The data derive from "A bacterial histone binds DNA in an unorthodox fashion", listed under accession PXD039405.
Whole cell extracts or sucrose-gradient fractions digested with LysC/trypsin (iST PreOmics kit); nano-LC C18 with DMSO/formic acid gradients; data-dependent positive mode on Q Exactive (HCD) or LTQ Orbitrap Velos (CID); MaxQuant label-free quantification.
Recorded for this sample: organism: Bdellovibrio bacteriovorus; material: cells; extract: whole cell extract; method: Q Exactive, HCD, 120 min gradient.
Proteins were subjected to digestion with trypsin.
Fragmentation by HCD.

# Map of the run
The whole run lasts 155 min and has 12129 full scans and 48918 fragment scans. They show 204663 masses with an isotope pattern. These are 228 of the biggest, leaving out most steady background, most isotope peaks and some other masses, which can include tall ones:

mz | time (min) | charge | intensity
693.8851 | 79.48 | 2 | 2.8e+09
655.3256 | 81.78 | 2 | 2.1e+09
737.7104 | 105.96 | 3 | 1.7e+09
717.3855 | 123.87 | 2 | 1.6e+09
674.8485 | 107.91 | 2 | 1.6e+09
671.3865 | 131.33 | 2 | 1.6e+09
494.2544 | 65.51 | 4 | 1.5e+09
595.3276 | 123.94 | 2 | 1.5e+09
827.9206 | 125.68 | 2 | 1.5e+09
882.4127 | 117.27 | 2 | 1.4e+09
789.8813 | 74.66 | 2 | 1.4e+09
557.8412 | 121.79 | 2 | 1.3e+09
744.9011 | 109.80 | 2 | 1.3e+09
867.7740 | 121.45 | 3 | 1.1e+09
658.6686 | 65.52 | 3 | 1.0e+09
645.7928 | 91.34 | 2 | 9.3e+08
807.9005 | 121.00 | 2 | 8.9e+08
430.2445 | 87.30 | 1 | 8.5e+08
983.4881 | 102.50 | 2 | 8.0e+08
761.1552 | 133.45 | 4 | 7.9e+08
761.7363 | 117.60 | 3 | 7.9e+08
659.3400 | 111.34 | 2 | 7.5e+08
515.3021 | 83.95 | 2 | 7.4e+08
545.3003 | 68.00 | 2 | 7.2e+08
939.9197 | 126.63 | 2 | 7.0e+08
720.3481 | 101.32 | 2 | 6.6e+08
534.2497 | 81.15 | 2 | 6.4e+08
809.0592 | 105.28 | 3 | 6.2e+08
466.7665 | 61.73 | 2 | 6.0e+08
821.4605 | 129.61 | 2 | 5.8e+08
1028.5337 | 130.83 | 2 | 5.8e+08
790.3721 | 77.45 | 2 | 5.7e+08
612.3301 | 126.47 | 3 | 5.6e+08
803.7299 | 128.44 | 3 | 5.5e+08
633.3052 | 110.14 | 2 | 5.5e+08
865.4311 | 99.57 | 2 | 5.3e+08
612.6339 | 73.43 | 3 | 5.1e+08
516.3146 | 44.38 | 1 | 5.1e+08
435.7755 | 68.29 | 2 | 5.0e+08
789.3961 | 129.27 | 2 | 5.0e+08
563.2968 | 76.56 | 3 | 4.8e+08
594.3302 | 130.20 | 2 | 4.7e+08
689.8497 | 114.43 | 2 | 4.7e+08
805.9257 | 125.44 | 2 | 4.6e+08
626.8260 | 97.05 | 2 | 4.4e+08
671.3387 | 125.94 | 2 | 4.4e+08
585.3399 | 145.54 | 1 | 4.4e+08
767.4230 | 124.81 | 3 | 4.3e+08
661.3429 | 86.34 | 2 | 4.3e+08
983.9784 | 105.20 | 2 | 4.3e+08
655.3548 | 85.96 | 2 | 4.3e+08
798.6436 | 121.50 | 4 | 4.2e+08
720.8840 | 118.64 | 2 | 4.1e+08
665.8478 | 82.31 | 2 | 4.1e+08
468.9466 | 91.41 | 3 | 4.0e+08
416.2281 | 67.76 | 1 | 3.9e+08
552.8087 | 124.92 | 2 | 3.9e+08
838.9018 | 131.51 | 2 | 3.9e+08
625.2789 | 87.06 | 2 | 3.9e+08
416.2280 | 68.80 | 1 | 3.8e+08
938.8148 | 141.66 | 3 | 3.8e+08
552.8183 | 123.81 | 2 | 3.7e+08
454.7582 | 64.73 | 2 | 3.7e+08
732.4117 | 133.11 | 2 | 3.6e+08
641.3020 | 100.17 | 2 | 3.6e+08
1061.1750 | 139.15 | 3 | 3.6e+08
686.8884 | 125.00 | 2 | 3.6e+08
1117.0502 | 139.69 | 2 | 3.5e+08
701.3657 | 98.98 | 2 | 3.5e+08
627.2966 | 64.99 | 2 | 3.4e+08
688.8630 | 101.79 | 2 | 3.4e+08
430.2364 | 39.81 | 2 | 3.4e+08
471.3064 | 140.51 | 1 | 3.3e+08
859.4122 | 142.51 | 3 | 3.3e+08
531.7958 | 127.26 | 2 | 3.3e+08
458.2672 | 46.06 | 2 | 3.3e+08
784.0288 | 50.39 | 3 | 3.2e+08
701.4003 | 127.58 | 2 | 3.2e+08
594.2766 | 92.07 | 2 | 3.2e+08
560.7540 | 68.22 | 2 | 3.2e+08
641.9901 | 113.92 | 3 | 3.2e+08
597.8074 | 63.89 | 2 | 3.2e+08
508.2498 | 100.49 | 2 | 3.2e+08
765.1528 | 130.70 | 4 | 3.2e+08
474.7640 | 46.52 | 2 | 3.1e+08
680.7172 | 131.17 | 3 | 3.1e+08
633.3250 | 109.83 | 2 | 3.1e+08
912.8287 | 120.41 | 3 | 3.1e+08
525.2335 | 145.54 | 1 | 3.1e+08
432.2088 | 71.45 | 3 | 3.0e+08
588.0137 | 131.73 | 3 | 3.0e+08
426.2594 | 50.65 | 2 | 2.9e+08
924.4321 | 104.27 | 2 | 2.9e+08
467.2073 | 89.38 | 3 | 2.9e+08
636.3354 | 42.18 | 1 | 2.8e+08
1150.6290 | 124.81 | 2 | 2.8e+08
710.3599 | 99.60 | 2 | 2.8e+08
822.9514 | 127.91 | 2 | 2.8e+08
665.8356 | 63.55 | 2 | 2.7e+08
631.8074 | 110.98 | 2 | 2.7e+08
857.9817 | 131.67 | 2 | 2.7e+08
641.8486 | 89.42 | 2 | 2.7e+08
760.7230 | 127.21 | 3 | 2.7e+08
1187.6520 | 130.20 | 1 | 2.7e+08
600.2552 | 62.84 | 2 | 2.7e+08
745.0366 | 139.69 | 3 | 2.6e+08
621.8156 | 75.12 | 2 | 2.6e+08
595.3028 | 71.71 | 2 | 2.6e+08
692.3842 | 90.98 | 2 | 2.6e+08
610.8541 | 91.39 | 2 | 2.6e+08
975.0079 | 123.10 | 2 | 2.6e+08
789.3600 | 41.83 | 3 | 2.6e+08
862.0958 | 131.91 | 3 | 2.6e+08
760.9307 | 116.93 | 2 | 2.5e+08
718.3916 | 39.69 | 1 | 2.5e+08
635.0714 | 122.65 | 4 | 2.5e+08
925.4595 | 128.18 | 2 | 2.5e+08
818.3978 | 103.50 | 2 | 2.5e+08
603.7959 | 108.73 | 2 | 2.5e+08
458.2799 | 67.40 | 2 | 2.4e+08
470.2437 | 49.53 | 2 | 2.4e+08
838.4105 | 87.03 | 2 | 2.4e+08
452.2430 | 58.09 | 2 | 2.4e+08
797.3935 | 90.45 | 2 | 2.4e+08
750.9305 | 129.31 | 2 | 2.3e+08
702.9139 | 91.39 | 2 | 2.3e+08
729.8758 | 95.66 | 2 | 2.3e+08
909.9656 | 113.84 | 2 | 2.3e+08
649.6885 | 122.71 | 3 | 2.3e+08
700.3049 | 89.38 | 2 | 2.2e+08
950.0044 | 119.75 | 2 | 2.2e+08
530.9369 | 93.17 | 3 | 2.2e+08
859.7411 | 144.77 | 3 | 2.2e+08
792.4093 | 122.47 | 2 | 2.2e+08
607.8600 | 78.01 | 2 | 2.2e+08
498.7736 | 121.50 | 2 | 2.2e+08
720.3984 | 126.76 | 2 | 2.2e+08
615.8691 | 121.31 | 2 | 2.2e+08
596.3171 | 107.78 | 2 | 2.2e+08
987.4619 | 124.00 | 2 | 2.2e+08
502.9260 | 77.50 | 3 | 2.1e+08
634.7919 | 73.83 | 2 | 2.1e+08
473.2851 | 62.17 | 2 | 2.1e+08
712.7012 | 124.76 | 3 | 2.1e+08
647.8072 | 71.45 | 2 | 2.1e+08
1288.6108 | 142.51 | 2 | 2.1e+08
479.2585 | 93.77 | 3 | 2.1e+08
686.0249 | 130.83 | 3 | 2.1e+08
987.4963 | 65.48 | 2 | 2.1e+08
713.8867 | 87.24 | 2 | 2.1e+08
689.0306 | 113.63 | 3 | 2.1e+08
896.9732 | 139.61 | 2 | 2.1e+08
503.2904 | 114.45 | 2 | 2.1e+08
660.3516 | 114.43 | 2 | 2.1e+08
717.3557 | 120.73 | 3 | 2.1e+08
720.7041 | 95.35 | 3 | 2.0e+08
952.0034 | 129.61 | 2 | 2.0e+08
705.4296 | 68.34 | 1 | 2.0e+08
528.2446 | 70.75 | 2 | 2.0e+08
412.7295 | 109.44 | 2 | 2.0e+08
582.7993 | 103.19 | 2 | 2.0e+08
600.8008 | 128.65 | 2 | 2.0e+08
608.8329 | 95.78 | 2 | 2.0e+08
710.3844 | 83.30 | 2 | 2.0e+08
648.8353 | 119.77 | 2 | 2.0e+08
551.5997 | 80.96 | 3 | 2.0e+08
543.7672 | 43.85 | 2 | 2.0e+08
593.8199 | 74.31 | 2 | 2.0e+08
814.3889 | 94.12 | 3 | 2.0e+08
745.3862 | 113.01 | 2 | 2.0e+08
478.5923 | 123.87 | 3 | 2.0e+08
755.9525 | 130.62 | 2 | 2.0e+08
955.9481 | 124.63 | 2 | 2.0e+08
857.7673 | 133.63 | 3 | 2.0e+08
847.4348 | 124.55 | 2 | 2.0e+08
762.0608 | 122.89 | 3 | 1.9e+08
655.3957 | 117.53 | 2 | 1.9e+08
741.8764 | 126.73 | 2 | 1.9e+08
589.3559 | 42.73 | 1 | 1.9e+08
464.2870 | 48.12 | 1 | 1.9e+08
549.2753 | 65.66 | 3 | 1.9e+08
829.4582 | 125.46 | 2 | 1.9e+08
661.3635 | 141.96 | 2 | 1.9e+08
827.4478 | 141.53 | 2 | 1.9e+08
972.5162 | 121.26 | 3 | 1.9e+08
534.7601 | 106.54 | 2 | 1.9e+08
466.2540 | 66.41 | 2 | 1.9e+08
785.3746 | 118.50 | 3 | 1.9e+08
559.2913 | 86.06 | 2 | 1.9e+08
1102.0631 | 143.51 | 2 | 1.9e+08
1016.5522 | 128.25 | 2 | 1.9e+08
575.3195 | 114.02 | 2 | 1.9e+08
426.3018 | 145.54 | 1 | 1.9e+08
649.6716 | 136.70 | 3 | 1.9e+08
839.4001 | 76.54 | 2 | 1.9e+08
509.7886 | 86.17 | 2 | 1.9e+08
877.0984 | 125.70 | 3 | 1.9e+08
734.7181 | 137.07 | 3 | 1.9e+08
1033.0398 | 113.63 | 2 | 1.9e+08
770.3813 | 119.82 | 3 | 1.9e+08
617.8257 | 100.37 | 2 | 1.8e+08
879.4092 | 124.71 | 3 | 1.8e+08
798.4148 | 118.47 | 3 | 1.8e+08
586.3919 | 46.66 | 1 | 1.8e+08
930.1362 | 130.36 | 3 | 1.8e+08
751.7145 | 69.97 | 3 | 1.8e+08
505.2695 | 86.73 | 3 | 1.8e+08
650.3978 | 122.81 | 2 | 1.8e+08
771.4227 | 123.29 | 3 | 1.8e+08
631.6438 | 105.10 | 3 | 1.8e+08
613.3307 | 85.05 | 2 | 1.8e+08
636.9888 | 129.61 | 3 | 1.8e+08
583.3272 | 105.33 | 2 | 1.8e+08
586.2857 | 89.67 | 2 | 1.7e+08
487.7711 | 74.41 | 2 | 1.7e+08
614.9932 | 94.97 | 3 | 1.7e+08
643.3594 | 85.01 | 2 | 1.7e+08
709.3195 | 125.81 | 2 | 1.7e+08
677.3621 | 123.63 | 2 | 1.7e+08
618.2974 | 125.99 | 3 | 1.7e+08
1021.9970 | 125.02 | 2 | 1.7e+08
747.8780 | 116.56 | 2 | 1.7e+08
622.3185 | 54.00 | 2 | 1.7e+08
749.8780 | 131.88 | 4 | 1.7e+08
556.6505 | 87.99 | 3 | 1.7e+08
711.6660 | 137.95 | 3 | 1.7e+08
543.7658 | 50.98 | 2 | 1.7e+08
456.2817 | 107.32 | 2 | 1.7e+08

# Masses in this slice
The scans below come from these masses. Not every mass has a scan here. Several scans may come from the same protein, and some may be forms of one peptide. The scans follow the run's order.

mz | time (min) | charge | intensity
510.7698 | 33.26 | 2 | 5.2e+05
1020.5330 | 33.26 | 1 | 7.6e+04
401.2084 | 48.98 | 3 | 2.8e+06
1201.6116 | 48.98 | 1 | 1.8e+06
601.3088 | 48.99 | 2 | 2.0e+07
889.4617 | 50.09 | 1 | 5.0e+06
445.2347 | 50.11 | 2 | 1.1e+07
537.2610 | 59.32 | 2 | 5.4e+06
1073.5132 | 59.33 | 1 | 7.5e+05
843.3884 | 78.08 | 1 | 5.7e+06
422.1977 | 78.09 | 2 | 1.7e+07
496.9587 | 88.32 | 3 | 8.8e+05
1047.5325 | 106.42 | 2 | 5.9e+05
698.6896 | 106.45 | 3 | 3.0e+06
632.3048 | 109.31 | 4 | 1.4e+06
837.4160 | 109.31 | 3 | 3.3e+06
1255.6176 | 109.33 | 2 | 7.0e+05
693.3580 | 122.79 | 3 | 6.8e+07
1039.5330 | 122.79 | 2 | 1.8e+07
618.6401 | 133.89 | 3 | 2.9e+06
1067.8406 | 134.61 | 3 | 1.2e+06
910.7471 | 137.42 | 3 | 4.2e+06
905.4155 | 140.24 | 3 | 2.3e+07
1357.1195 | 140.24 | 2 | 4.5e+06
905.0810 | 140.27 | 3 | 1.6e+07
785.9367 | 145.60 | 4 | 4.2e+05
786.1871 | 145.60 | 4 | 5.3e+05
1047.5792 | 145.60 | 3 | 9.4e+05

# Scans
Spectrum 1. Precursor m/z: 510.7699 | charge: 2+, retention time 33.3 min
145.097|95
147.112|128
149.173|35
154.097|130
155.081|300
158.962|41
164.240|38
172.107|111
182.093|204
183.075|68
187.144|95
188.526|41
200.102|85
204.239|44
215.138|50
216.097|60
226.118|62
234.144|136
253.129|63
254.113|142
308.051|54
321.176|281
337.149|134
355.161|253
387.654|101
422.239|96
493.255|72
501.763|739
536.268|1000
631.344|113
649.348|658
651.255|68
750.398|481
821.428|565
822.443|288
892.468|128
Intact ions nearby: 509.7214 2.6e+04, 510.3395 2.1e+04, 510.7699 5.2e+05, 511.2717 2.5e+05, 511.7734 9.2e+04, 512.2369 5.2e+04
Fragment assignments:
y5	536.268
parent-H2O++	501.763
y6	649.348
y8	821.428
y7	750.398
y3	321.176
b4-NH3	355.161
b2-H2O	182.093
b3-NH3	254.113
y2	234.144
y9	892.468
y1	147.112
y6-H2O	631.344
a2	172.107
TL-CO internal	187.144
b2	200.102
b2-NH3	183.075
b3-H2O	253.129
SQ internal	216.097
TL internal	215.138
Suggested sequence: QAATLSQSSK
Match confidence: 99%

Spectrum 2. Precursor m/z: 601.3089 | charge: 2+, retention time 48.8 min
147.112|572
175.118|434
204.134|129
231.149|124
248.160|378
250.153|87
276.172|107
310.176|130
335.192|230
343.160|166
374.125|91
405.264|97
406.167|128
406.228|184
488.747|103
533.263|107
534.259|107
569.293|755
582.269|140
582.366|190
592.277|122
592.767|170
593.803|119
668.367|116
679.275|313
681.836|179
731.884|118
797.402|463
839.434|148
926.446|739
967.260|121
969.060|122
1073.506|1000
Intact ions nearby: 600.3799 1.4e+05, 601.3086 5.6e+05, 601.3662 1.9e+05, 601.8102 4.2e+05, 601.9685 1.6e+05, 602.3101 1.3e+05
Fragment assignments:
y9	1073.506
y5	569.293
y8	926.446
y1	147.112
y7	797.402
y2	248.160
y3	335.192
y4	406.228
y6	668.367
b2	276.172
b4	534.259
Suggested sequence: KFEEVYASTK
Match confidence: 99%

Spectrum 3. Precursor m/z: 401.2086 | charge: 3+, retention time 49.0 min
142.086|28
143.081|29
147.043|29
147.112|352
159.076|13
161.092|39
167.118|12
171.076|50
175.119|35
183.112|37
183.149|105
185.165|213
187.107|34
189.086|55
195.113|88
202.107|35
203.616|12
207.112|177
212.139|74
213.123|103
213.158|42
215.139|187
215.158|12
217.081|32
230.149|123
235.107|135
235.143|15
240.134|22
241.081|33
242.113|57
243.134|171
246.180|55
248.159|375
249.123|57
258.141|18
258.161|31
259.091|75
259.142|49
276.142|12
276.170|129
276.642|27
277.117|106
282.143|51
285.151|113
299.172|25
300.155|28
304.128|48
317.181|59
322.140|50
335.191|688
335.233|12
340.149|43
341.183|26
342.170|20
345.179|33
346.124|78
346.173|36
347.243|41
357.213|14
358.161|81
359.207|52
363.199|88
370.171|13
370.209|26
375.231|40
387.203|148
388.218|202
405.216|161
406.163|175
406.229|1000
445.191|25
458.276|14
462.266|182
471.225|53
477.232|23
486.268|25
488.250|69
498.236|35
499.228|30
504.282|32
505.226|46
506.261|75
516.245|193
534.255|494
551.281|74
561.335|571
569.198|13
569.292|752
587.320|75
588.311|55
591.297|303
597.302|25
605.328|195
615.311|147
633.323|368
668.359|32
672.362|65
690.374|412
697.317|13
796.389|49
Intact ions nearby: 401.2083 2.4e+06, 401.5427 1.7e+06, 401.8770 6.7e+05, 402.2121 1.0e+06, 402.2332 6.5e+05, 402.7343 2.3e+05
Same neutral mass as scan 2, in a different charge state and at about the same time. The peaks in common include scan 2's b2, b4, y1, y2, y3, y4, y5 and y6.
Fragment assignments:
y4	406.229
y5	569.292
y3	335.191
b4	534.255
y2	248.159
b5	633.323
y1	147.112
y4-H2O	388.218
a5	605.328
b4-H2O	516.245
YA-CO internal	207.112
FEE internal	406.163
b3	405.216
b3-H2O	387.203
b5-H2O	615.311
YA internal	235.107
b2	276.170
y2-H2O	230.149
y5++	285.151
FE internal	277.117
EEV internal	358.161
EE internal	259.091
a4	506.261
y5-H2O	551.281
y3-H2O	317.181
FE-CO internal	249.123
ST internal	189.086
ST-H2O internal	171.076
YAS internal	322.140
b2-NH3	259.142
b6	796.389
YAS-H2O internal	304.128
FEEV internal	505.226
EEV-H2O internal	340.149
ST-CO internal	161.092
EE-H2O internal	241.081
y6	668.359
b2-H2O	258.161
AS internal	159.076
y5-H2O++	276.142
y4++	203.616
Suggested sequence: KFEEVYASTK
Match confidence: 99%

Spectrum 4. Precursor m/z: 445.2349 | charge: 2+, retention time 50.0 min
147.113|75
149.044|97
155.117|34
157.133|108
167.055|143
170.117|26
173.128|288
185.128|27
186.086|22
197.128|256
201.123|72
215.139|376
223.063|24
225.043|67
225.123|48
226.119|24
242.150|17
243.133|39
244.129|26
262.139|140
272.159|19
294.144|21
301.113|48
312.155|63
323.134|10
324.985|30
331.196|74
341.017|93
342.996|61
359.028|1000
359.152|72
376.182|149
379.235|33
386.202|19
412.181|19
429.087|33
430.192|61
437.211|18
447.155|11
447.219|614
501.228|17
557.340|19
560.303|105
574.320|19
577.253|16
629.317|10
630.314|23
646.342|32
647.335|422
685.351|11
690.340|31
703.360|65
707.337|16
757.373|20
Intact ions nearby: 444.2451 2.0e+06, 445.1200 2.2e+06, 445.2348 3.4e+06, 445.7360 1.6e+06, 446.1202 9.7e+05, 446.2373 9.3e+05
Fragment assignments:
y4	447.219
y6	647.335
a2	215.139
IS-CO internal	173.128
y3	376.182
y2	262.139
IA-CO internal	157.133
y5	560.303
y1	147.113
y3-NH3	359.152
IS internal	201.123
b3-H2O	312.155
y4-NH3	430.192
b2-H2O	225.123
AND internal	301.113
b2	243.133
IA internal	185.128
y2-H2O	244.129
y6-NH3	630.314
AN internal	186.086
SIAN internal	386.202
SIA internal	272.159
Suggested sequence: EISIANDK
Match confidence: 99%

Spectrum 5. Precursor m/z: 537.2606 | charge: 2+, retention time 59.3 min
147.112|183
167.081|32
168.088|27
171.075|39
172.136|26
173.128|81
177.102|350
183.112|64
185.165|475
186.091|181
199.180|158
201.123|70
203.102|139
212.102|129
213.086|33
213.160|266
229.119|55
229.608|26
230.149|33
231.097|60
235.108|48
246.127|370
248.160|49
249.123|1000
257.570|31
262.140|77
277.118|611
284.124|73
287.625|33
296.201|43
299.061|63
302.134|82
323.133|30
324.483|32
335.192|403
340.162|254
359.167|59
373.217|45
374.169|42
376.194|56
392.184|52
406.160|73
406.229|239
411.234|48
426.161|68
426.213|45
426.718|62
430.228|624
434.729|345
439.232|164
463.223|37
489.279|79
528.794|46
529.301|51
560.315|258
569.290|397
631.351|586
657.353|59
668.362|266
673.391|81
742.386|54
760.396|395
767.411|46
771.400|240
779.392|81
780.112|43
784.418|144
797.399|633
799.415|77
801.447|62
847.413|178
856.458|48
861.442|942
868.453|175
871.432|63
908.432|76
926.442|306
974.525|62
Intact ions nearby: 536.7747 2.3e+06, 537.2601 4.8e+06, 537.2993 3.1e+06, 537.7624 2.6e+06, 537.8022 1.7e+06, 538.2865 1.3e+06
Against scan 2, this peptide measures about 128.10 Da lighter. Shared peaks include that scan's y1, y2, y3, y4, y5, y6, y7 and y8. Shifted by that mass: that scan's b4 to 406.160 (b3 here).
Fragment assignments:
a2	249.123
y7	797.399
b2	277.118
y3	335.192
y5	569.290
y8	926.442
y6	668.362
y4	406.229
y1	147.112
y7-H2O	779.392
y8-H2O	908.432
b3	406.160
y2	248.160
y2-H2O	230.149
Suggested sequence: FEEVYASTK
Match confidence: 99%
Likely co-fragmented peptide: VLTEAAINSR (2+, m/z 537.30): b2 213.160, y3 376.194, y4 489.279, y5 560.315, y6 631.351, y7 760.396, y8 861.442, y9 974.525

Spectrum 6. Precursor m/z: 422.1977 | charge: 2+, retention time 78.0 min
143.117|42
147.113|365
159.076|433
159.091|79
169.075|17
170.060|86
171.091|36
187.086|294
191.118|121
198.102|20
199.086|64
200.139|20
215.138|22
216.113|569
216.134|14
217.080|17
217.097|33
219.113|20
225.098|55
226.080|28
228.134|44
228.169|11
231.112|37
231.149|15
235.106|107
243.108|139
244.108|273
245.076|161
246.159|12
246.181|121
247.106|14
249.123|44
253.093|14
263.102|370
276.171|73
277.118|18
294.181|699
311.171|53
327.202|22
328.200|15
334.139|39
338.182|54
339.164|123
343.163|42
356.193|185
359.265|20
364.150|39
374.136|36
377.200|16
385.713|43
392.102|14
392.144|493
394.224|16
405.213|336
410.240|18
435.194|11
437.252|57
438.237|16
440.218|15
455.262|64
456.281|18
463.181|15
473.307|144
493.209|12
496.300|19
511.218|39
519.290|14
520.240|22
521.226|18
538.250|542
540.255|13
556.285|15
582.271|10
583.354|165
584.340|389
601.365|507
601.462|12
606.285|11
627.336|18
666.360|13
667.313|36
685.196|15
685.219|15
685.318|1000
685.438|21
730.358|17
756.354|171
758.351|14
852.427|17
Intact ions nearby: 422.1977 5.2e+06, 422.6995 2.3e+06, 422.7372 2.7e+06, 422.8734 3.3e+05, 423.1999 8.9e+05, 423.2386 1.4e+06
Fragment assignments:
y5	685.318
y2	294.181
y4	538.250
FDE internal	392.144
b2	159.076
y1	147.113
y3-H2O	405.213
y6	756.354
y2-H2O	276.171
y5++	343.163
AFD internal	334.139
y5-H2O	667.313
FDE-H2O internal	374.136
y4-H2O	520.240
y4-NH3	521.226
AFDE internal	463.181
Suggested sequence: SAFDEFK
Match confidence: 98%

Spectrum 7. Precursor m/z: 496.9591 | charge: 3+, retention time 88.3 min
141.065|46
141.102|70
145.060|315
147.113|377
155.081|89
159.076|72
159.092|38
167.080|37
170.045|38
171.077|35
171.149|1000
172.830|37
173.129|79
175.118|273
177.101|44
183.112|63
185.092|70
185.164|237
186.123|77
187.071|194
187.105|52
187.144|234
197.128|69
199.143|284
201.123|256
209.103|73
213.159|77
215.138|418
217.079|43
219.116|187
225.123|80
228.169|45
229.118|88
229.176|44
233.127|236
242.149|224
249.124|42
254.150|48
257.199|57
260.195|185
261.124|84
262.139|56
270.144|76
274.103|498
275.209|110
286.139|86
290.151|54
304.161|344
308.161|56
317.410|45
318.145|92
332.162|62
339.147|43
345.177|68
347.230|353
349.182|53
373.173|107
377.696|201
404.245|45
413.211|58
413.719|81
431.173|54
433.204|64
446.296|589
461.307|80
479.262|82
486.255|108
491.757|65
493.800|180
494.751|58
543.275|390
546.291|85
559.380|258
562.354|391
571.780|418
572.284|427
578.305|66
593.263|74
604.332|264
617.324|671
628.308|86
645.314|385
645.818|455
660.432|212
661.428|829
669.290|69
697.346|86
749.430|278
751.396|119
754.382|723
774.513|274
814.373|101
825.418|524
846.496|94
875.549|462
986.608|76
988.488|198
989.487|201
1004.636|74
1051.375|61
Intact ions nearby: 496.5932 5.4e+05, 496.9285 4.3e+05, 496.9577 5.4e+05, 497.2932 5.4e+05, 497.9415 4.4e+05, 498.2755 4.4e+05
Fragment assignments:
y6	661.428
b3	274.103
y8	875.549
y5	562.354
y1	147.113
b2	145.060
y7	774.513
y9-NH3++	493.800
y2	275.209
b5	486.255
b4	373.173
GEV internal	286.139
b7-H2O	697.346
y4	461.307
a4	345.177
Suggested sequence: SGEVLQTIVTSVKK
Match confidence: 99%

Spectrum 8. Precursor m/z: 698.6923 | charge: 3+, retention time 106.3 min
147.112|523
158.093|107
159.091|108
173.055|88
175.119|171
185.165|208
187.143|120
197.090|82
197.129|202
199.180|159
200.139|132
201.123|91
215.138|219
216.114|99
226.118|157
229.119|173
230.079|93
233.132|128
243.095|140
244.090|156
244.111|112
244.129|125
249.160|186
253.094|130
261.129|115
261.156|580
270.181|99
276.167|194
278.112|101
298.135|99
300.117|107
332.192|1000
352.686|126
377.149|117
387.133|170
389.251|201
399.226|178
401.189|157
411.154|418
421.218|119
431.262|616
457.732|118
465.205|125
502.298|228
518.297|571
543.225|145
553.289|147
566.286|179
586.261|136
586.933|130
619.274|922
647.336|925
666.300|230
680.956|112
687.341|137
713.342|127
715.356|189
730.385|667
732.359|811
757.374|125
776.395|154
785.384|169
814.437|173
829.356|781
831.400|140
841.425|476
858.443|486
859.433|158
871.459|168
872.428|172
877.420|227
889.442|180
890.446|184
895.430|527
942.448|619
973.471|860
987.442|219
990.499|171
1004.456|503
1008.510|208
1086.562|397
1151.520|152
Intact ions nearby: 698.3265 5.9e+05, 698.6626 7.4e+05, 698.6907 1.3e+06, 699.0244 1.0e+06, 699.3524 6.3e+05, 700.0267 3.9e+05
Fragment assignments:
y3	332.192
b5	619.274
y9	973.471
b6	732.359
y7	730.385
y4	431.262
y2	261.156
b7	895.430
y1	147.112
y8	858.443
y8-NH3	841.425
y10	1086.562
y5	502.298
b7-H2O	877.420
b2	215.138
b8	1008.510
b2-H2O	197.129
LD internal	229.119
b8-H2O	990.499
M[Oxidation]I-CO internal	233.132
y2-NH3	244.129
a2	187.143
y8-NH3++	421.218
M[Oxidation]I internal	261.129
LD-CO internal	201.123
Suggested sequence: LTEQM[Oxidation]IYLLDQNNAVANK
Match confidence: 99%

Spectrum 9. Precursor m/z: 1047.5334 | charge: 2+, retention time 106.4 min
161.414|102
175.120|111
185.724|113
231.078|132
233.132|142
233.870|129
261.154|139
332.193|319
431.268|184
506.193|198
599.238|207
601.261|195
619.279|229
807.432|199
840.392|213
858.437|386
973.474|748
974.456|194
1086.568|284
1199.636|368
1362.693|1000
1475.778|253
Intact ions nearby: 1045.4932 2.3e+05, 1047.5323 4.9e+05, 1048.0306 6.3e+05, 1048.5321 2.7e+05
Same neutral mass as scan 8, in a different charge state and at about the same time. Recurring here: that scan's b5, y2, y3, y4, y8, y9 and y10.
Fragment assignments:
y12	1362.693
y9	973.474
y8	858.437
y11	1199.636
y3	332.193
y10	1086.568
y13	1475.778
b5	619.279
TEQM[Oxidation] internal	506.193
b5-H2O	601.261
y4	431.268
y2	261.154
Suggested sequence: LTEQM[Oxidation]IYLLDQNNAVANK
Match confidence: 99%

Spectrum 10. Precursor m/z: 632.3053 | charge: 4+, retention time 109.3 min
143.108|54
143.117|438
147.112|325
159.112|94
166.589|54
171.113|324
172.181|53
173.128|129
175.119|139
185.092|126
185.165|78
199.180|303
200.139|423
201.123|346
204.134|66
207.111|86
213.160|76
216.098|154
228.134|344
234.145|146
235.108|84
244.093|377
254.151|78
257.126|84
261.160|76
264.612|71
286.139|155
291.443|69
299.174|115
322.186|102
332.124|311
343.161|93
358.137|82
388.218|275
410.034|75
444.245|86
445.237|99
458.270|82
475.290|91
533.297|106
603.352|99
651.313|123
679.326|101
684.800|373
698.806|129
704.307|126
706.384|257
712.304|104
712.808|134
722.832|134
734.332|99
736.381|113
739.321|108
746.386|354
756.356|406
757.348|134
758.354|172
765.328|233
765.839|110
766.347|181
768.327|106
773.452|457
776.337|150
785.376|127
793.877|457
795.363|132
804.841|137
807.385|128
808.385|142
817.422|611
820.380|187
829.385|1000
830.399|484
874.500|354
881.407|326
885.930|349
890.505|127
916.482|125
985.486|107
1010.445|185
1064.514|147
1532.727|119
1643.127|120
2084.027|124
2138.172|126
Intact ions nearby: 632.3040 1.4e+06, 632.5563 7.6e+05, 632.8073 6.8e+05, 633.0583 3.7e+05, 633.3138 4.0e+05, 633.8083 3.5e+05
Fragment assignments:
y16++	829.385
y7	773.452
y15++	793.877
a2	143.117
b7	756.356
y8	874.500
y17++	885.930
y1	147.112
b2	171.113
y16-H2O++	820.380
y14++	758.354
b3	286.139
y20++	1064.514
y2	234.145
y13++	722.832
GIQ internal	299.174
b7-NH3	739.321
y12++	679.326
y5	603.352
DLN internal	343.161
y4	475.290
y4-NH3	458.270
NNE internal	358.137
Suggested sequence: VADLNNEIAAASSEQTTGIQQISK with a calcium ion in place of two protons (+37.947 Da) (unlocalised)
Match confidence: 90%

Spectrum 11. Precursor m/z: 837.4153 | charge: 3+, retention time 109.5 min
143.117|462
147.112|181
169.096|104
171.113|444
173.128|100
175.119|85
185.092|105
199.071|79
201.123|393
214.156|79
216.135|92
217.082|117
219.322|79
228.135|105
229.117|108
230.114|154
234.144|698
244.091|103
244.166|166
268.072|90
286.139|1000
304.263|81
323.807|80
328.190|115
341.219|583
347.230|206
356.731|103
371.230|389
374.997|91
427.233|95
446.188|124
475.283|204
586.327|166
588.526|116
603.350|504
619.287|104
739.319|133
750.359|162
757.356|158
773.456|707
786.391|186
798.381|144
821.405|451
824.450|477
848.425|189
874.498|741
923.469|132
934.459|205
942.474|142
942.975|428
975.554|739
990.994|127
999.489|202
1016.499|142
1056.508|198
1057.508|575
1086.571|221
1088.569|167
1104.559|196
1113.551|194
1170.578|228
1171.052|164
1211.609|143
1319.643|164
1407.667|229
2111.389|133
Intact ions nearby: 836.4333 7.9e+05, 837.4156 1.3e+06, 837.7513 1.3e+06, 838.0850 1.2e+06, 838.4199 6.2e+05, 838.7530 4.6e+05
Against scan 10, this peptide measures about 15.97 Da lighter. Recurring here: scan 10's b2, b3, y1, y2, y4, y5, y7 and y8. Shifted by that mass, divided by the ion's charge: that scan's y14++ to 750.359, y16++ to 821.405, y20++ to 1056.508.
Fragment assignments:
b3	286.139
y8	874.498
y9	975.554
y7	773.456
y2	234.144
y5	603.350
a2	143.117
y16++	821.405
b2	171.113
IS internal	201.123
y22++	1170.578
y10-NH3	1086.571
y3	347.230
y4	475.283
y19++	999.489
y20++	1056.508
y21-NH3++	1104.559
y1	147.112
y5-NH3	586.327
y14++	750.359
QT internal	230.114
y18++	942.474
b7-NH3	739.319
y19-NH3++	990.994
DL internal	229.117
LN internal	228.135
NE internal	244.091
IS-CO internal	173.128
y2-H2O	216.135
Suggested sequence: VADLNNEIAAASSEQTTGIQQISK plus a sodium ion in place of a proton (+21.982 Da), site not determined
Match confidence: 90%

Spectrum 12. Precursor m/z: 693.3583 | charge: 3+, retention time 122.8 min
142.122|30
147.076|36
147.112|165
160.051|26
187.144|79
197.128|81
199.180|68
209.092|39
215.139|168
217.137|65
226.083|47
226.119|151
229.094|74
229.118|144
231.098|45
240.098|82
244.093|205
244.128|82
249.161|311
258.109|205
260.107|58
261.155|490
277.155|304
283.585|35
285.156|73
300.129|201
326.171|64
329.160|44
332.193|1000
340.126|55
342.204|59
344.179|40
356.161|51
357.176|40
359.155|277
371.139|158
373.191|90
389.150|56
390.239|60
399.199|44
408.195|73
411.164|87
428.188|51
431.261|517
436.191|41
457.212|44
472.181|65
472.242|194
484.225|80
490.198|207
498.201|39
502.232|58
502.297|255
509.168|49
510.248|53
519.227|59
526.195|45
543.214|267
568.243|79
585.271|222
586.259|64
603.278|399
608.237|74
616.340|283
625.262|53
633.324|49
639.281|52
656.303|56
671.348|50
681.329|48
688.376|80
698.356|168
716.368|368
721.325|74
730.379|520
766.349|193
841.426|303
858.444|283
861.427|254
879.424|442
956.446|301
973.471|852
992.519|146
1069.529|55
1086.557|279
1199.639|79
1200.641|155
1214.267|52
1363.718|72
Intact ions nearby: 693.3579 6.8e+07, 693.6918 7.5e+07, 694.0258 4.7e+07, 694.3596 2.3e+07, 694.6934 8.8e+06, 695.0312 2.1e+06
Against scan 9, the neutral mass is about 16.00 Da lighter. The peaks in common include that scan's y2, y3, y4, y8, y9, y10 and y11. Shifted by that mass: scan 9's b5 to 603.278.
Fragment assignments:
y3	332.193
y9	973.471
y7	730.379
y4	431.261
y2	261.155
b7	879.424
b5	603.278
b6	716.368
IY-CO internal	249.161
IY internal	277.155
y8-NH3	841.426
y9-NH3	956.446
y8	858.444
y6	616.340
y10	1086.557
TEQ internal	359.155
y5	502.297
b7-H2O	861.427
b5-H2O	585.271
TEQM internal	490.198
DQ internal	244.093
EQ internal	258.109
NNA internal	300.129
b4	472.242
b2	215.139
b6-H2O	698.356
y1	147.112
EQM-H2O internal	371.139
b8	992.519
LD internal	229.118
QMI internal	373.191
y2-NH3	244.128
EQ-H2O internal	240.098
b2-H2O	197.128
a2	187.144
y11	1199.639
NN internal	229.094
NAV internal	285.156
MIY internal	408.195
DQNN internal	472.181
b3-H2O	326.171
b5-NH3	586.259
IYL internal	390.239
LLD internal	342.204
EQMI internal	502.232
QM internal	260.107
EQM internal	389.150
y10-NH3	1069.529
QNNA internal	428.188
TE internal	231.098
NNAV internal	399.199
b3	344.179
LDQ internal	357.176
Suggested sequence: LTEQMIYLLDQNNAVANK
Match confidence: 99%

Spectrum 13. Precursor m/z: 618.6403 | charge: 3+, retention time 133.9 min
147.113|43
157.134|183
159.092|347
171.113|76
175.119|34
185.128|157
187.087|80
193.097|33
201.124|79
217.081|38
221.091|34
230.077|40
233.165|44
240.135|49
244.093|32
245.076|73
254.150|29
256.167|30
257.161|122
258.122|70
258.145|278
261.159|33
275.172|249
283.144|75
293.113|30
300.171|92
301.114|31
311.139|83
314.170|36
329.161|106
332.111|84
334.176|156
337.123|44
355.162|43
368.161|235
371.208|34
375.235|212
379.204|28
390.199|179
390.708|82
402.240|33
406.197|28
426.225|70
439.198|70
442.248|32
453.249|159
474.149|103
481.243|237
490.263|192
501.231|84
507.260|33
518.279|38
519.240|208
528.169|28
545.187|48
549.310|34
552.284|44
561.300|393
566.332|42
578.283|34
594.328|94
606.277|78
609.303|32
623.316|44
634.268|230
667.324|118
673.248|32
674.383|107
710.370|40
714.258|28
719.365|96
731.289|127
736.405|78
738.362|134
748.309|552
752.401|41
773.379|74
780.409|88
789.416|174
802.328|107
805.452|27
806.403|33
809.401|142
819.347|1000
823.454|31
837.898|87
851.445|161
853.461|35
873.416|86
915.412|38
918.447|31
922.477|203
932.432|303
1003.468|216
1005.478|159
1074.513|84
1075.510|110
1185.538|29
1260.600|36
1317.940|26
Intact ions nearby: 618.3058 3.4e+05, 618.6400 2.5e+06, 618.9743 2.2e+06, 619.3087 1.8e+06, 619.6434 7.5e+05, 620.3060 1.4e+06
Fragment assignments:
y7	819.347
y6	748.309
imm. W	159.092
y8	932.432
y2-NH3	258.145
y2	275.172
b4	481.243
GYF internal	368.161
y5	634.268
y9	1003.468
y4	519.240
b8	922.477
AL-CO internal	157.134
y3	390.199
b7	851.445
a4	453.249
AL internal	185.128
b3	334.176
y6-NH3	731.289
y2-H2O	257.161
y10 iso1	1075.510
y7-NH3	802.328
WAA internal	329.161
NDED internal	474.149
b5	594.328
IW internal	300.171
b6	780.409
y10	1074.513
y4-H2O	501.231
YF internal	311.139
y3-NH3++	187.087
b2	171.113
YF-CO internal	283.144
DE internal	245.076
WA internal	258.122
FI-CO internal	233.165
y1	147.113
a5	566.332
ND internal	230.077
DE-CO internal	217.081
y8-NH3	915.412
FIWA internal	518.279
IWA internal	371.208
GY internal	221.091
FI internal	261.159
GY-CO internal	193.097
DQ internal	244.093
IWAA internal	442.248
AND internal	301.114
a7	823.454
AAL internal	256.167
Suggested sequence: IGYFIWAALANDEDQK
Match confidence: 99%

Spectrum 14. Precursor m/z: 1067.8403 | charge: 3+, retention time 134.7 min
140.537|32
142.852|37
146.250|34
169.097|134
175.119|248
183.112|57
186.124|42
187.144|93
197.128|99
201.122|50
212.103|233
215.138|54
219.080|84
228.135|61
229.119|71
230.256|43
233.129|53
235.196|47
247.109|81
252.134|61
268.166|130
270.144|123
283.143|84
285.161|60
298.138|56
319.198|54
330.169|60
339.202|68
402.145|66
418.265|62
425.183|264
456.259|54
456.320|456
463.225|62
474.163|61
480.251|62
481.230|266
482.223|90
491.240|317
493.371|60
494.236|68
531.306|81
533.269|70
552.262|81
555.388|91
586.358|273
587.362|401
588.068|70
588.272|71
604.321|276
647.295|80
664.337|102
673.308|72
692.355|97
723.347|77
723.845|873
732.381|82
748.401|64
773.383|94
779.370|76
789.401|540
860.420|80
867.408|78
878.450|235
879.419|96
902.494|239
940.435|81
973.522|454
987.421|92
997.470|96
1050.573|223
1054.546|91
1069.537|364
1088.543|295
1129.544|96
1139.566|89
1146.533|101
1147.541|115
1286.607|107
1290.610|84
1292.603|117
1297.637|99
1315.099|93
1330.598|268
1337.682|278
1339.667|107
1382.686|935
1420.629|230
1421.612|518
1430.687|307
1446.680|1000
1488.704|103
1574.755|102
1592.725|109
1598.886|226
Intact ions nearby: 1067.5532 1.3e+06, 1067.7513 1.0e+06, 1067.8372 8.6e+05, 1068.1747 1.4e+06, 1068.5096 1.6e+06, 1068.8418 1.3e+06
Fragment assignments:
y13	1446.680
y26-H2O++	1382.686
y13++	723.845
y7	789.401
y9	973.522
y4	491.240
y10	1088.543
y5	604.321
y1	175.119
y8	902.494
b12-H2O iso1	1147.541
b12-H2O	1146.533
y24-H2O++	1297.637
y14++	773.383
b2	219.080
y6	732.381
b4-H2O	402.145
PNM[Oxidation]D internal	474.163
Suggested sequence: SMNSLGTMLTGAYTEVVPNM[Oxidation]DALGQLGMQR
Match confidence: 90%

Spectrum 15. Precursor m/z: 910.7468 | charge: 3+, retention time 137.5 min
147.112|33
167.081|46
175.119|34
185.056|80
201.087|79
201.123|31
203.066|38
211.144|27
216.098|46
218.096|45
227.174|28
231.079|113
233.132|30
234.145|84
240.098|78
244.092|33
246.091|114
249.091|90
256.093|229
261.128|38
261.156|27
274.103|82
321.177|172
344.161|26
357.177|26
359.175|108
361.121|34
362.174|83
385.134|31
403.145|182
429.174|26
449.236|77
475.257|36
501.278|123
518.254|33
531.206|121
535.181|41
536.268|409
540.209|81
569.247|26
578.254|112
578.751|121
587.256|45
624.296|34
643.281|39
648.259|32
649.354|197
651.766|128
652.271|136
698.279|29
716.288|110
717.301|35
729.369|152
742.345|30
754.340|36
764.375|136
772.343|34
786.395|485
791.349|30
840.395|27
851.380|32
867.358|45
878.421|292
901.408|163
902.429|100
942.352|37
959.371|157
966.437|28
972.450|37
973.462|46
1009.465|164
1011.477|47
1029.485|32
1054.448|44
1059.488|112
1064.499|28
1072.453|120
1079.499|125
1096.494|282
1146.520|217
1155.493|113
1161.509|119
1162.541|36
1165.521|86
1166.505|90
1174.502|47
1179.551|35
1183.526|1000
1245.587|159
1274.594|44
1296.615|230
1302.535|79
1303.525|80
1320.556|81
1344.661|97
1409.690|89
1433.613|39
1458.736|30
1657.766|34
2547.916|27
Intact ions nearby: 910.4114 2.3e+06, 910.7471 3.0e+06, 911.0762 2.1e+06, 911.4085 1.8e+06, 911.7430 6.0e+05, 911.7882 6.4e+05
Fragment assignments:
y11	1183.526
y5	536.268
y8	878.421
y10	1096.494
y12	1296.615
b3-H2O	256.093
y6	649.354
b4	403.145
y3	321.177
y9	1009.465
b9	959.371
y7	764.375
b5	531.206
b10	1072.453
MN internal	246.091
TM[Oxidation]-H2O internal	231.079
b11-H2O	1155.493
b7	716.288
TM[Oxidation] internal	249.091
y11-NH3	1166.505
y13	1409.690
y11-H2O	1165.521
y2	234.145
ITM[Oxidation] internal	362.174
b3	274.103
b12	1320.556
b2-H2O	185.056
b12-NH3	1303.525
AE internal	201.087
b12-H2O	1302.535
y4	449.236
SQ internal	216.098
MN-CO internal	218.096
b10-H2O	1054.448
b13	1433.613
M[Oxidation]L internal	261.128
b2	203.066
b9-NH3	942.352
ITM[Oxidation]L internal	475.257
y15	1657.766
y5-H2O	518.254
y1	147.112
NE internal	244.092
b4-H2O	385.134
IS internal	201.123
M[Oxidation]L-CO internal	233.132
b7-H2O	698.279
LI internal	227.174
ITM[Oxidation]-H2O internal	344.161
GQNE internal	429.174
NEI internal	357.177
Suggested sequence: DSAEQGQNEITM[Oxidation]LISSMNDISQSSK selected as M+1
Match confidence: 99%

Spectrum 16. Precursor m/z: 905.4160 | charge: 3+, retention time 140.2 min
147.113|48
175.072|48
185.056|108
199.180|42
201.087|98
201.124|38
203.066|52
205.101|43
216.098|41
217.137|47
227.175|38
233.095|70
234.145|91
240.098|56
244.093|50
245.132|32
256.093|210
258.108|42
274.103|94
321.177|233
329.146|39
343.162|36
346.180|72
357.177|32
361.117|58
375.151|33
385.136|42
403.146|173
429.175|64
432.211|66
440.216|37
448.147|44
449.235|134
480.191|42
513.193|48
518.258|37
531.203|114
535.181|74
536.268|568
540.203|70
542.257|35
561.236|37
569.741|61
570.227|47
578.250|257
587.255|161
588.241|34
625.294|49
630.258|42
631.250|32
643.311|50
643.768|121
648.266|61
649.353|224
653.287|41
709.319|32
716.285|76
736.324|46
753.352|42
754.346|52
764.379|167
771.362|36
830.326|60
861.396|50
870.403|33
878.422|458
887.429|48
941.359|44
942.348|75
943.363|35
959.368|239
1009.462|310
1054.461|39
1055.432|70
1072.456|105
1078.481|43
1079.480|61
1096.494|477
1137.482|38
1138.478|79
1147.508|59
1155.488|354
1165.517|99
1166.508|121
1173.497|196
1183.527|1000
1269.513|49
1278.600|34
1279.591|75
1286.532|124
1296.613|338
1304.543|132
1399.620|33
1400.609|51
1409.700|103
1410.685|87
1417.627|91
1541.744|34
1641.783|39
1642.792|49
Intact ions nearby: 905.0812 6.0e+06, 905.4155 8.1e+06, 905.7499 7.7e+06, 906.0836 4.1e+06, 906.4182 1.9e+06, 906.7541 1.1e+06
Fragment assignments:
y11	1183.527
y5	536.268
y10	1096.494
y8	878.422
b11-H2O	1155.488
y12	1296.613
y9	1009.462
b9	959.368
y3	321.177
y6	649.353
b3-H2O	256.093
b11	1173.497
b4	403.146
y7	764.379
y4	449.235
b12	1304.543
b12-H2O	1286.532
y11-NH3	1166.508
b5	531.203
b2-H2O	185.056
b10	1072.456
y13	1409.700
y11-H2O	1165.517
AE internal	201.087
b3	274.103
y2	234.145
b13	1417.627
b7	716.285
y12-NH3	1279.591
b9-NH3	942.348
ITM internal	346.180
b10-NH3	1055.432
TM internal	233.095
y4-NH3	432.211
GQNE internal	429.175
y10-H2O iso1	1079.480
b8	830.326
MND internal	361.117
EQ-H2O internal	240.098
b2	203.066
b13-NH3	1400.609
NE internal	244.093
y8-NH3	861.396
y15 iso1	1642.792
y1	147.113
b5-H2O	513.193
a2	175.072
ML-CO internal	217.137
SMND internal	448.147
b9-H2O	941.359
y10-H2O	1078.481
TM-CO internal	205.101
LI-CO internal	199.180
b4-H2O	385.136
EQ internal	258.108
SQ internal	216.098
y15	1641.783
AEQ internal	329.146
IS internal	201.124
LI internal	227.175
y5-H2O	518.258
NDI internal	343.162
y12-H2O	1278.600
a4	375.151
b13-H2O	1399.620
NEI internal	357.177
ML internal	245.132
Suggested sequence: DSAEQGQNEITMLISSMNDISQSSK selected as M+1
Match confidence: 99%

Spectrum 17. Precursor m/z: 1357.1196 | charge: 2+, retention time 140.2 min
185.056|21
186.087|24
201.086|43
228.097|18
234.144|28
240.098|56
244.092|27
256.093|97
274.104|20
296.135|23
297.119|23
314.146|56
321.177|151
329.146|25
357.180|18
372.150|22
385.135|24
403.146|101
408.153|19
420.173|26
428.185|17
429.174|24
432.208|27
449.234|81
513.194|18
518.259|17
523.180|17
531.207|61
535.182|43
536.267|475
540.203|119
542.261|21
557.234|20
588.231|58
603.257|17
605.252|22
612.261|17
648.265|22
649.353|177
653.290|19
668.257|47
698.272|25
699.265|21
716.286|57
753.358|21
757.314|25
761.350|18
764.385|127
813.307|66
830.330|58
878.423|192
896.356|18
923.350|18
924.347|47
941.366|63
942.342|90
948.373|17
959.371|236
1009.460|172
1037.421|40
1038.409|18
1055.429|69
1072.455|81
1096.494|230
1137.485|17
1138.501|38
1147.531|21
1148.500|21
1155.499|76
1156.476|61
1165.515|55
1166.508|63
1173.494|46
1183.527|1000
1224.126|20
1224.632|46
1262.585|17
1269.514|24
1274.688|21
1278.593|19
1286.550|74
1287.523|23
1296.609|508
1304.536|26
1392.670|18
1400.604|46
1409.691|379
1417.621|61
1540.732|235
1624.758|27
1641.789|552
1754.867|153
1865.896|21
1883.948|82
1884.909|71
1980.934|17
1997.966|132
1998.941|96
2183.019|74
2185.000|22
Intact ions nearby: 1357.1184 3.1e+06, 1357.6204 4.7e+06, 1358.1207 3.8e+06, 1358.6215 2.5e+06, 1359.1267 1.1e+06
Fragment assignments:
y11	1183.527
y15	1641.789
y12	1296.609
y5	536.267
y13	1409.691
b9	959.371
y14	1540.732
y10	1096.494
y8	878.423
y6	649.353
y9	1009.460
y16	1754.867
y3	321.177
y18	1997.966
y7	764.385
b4	403.146
b3-H2O	256.093
b9-NH3	942.342
y4	449.234
b10	1072.455
b11-H2O	1155.499
y20	2183.019
b10-NH3	1055.429
b8-NH3	813.307
b9-H2O	941.366
y11-NH3	1166.508
b11-NH3	1156.476
b5	531.207
b13	1417.621
b8	830.330
b6	588.231
b7	716.286
QGQ internal	314.146
y11-H2O	1165.515
b11	1173.494
b13-NH3	1400.604
AE internal	201.086
y2	234.144
NE internal	244.092
y4-NH3	432.208
y15-NH3	1624.758
b12	1304.536
AEQ internal	329.146
b7-H2O	698.272
b4-H2O	385.135
QG internal	186.087
GQNE internal	429.174
b12-NH3	1287.523
QNE internal	372.150
y17-H2O	1865.896
b7-NH3	699.265
y21-NH3++	1147.531
b2-H2O	185.056
b3	274.104
y12-H2O	1278.593
b5-H2O	513.194
NEI internal	357.180
y13-NH3	1392.670
y18-NH3	1980.934
y5-H2O	518.259
Suggested sequence: DSAEQGQNEITMLISSMNDISQSSK
Match confidence: 99%

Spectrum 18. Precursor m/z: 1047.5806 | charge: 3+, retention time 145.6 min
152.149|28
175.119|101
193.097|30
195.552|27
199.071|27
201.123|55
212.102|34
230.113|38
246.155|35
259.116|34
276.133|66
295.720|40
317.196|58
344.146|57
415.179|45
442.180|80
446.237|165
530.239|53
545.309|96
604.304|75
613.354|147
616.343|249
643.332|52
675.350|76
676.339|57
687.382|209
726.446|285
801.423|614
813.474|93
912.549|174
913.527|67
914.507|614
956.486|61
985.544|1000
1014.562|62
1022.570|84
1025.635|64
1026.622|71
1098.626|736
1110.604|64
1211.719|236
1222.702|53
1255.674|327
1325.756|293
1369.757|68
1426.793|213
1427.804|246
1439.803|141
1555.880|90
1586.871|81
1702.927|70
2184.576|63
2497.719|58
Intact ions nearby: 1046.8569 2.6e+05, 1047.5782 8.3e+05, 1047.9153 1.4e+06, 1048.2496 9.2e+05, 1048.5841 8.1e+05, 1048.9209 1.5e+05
Fragment assignments:
y10	985.544
y11	1098.626
y9	914.507
y8	801.423
b11	1255.674
y13	1325.756
b6	726.446
y6	616.343
y14 iso1	1427.804
y12	1211.719
y14	1426.793
y7	687.382
b8	912.549
y4	446.237
b5	613.354
b13	1439.803
y1	175.119
y5	545.309
b7	813.474
b14	1586.871
FQ internal	276.133
b9	1025.635
y3	317.196
IDD internal	344.146
IS internal	201.123
QT internal	230.113
y2	246.155
QT-H2O internal	212.102
Suggested sequence: KIEEIISVIDDIAFQTNLLALNAAVEAAR
Match confidence: 99%

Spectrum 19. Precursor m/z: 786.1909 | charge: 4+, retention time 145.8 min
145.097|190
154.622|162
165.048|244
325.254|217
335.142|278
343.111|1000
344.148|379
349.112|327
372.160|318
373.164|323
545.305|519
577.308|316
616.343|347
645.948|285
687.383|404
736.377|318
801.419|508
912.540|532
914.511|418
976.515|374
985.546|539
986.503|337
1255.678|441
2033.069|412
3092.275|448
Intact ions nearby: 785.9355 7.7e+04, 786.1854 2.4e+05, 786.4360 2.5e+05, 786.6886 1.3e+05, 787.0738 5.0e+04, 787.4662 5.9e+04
Fragment assignments:
y10	985.546
b8	912.540
y5	545.305
y8	801.419
b11	1255.678
y9	914.511
y7	687.383
IDD internal	344.148
y6	616.343
Suggested sequence: KIEEIISVIDDIAFQTNLLALNAAVEAAR selected as M+1
Match confidence: 85%
Other candidates: anything else (prob. 15%)

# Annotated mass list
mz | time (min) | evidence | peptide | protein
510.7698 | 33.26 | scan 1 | QAATLSQSSK | a variant or close relative of Chemotaxis protein (A0A1Z3N8P6)
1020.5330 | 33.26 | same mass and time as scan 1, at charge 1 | QAATLSQSSK | a variant or close relative of Chemotaxis protein (A0A1Z3N8P6)
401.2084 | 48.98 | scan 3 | KFEEVYASTK | Chemotaxis protein (A0A1Z3N8P6)
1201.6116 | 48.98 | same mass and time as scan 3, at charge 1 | KFEEVYASTK | Chemotaxis protein (A0A1Z3N8P6)
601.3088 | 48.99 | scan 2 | KFEEVYASTK | Chemotaxis protein (A0A1Z3N8P6)
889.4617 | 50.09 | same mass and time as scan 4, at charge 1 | EISIANDK | a variant or close relative of Chemotaxis protein (A0A1Z3N8P6)
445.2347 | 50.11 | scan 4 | EISIANDK | a variant or close relative of Chemotaxis protein (A0A1Z3N8P6)
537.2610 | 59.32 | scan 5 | FEEVYASTK | Chemotaxis protein (A0A1Z3N8P6)
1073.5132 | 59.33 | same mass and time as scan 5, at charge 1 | FEEVYASTK | Chemotaxis protein (A0A1Z3N8P6)
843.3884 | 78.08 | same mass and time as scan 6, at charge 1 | SAFDEFK | Chemotaxis protein (A0A1Z3N8P6)
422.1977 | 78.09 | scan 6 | SAFDEFK | Chemotaxis protein (A0A1Z3N8P6)
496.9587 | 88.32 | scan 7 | SGEVLQTIVTSVKK | Chemotaxis protein (A0A1Z3N8P6)
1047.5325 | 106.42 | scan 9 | LTEQM[Oxidation]IYLLDQNNAVANK | Chemotaxis protein (A0A1Z3N8P6)
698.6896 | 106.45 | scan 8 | LTEQM[Oxidation]IYLLDQNNAVANK | Chemotaxis protein (A0A1Z3N8P6)
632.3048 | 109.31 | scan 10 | VADLNNEIAAASSEQTTGIQQISK, carrying a calcium ion in place of two protons (+37.947 Da) at an undetermined site | Chemotaxis protein (A0A1Z3N8P6)
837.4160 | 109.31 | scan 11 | VADLNNEIAAASSEQTTGIQQISK plus a sodium ion in place of a proton (+21.982 Da), site not determined | Chemotaxis protein (A0A1Z3N8P6)
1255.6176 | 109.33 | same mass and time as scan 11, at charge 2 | VADLNNEIAAASSEQTTGIQQISK + a sodium ion in place of a proton (+21.982 Da) (site open) | Chemotaxis protein (A0A1Z3N8P6)
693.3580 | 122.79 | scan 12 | LTEQMIYLLDQNNAVANK | Chemotaxis protein (A0A1Z3N8P6)
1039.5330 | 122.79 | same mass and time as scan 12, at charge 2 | LTEQMIYLLDQNNAVANK | Chemotaxis protein (A0A1Z3N8P6)
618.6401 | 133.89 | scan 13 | IGYFIWAALANDEDQK | Chemotaxis protein (A0A1Z3N8P6)
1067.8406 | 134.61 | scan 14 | SMNSLGTMLTGAYTEVVPNM[Oxidation]DALGQLGMQR | Chemotaxis protein (A0A1Z3N8P6)
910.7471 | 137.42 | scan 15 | DSAEQGQNEITM[Oxidation]LISSMNDISQSSK selected as M+1 | a variant or close relative of Chemotaxis protein (A0A1Z3N8P6)
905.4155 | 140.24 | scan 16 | DSAEQGQNEITMLISSMNDISQSSK selected as M+1 | a variant or close relative of Chemotaxis protein (A0A1Z3N8P6)
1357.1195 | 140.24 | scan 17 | DSAEQGQNEITMLISSMNDISQSSK | a variant or close relative of Chemotaxis protein (A0A1Z3N8P6)
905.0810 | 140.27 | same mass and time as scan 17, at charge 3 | DSAEQGQNEITMLISSMNDISQSSK | a variant or close relative of Chemotaxis protein (A0A1Z3N8P6)
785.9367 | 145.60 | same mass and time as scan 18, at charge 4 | KIEEIISVIDDIAFQTNLLALNAAVEAAR | Chemotaxis protein (A0A1Z3N8P6)
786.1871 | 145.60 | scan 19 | KIEEIISVIDDIAFQTNLLALNAAVEAAR selected as M+1 | Chemotaxis protein (A0A1Z3N8P6)
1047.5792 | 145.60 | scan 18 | KIEEIISVIDDIAFQTNLLALNAAVEAAR | Chemotaxis protein (A0A1Z3N8P6)

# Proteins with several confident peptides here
- Scans 1, 2, 3, 4, 5, 6, 7, 8, 9, 10, 11, 12, 13, 14, 15, 16, 17, 18 and 19: 12 peptides of Chemotaxis protein (B9G79_09725, A0A1Z3N8P6) or of its close relatives.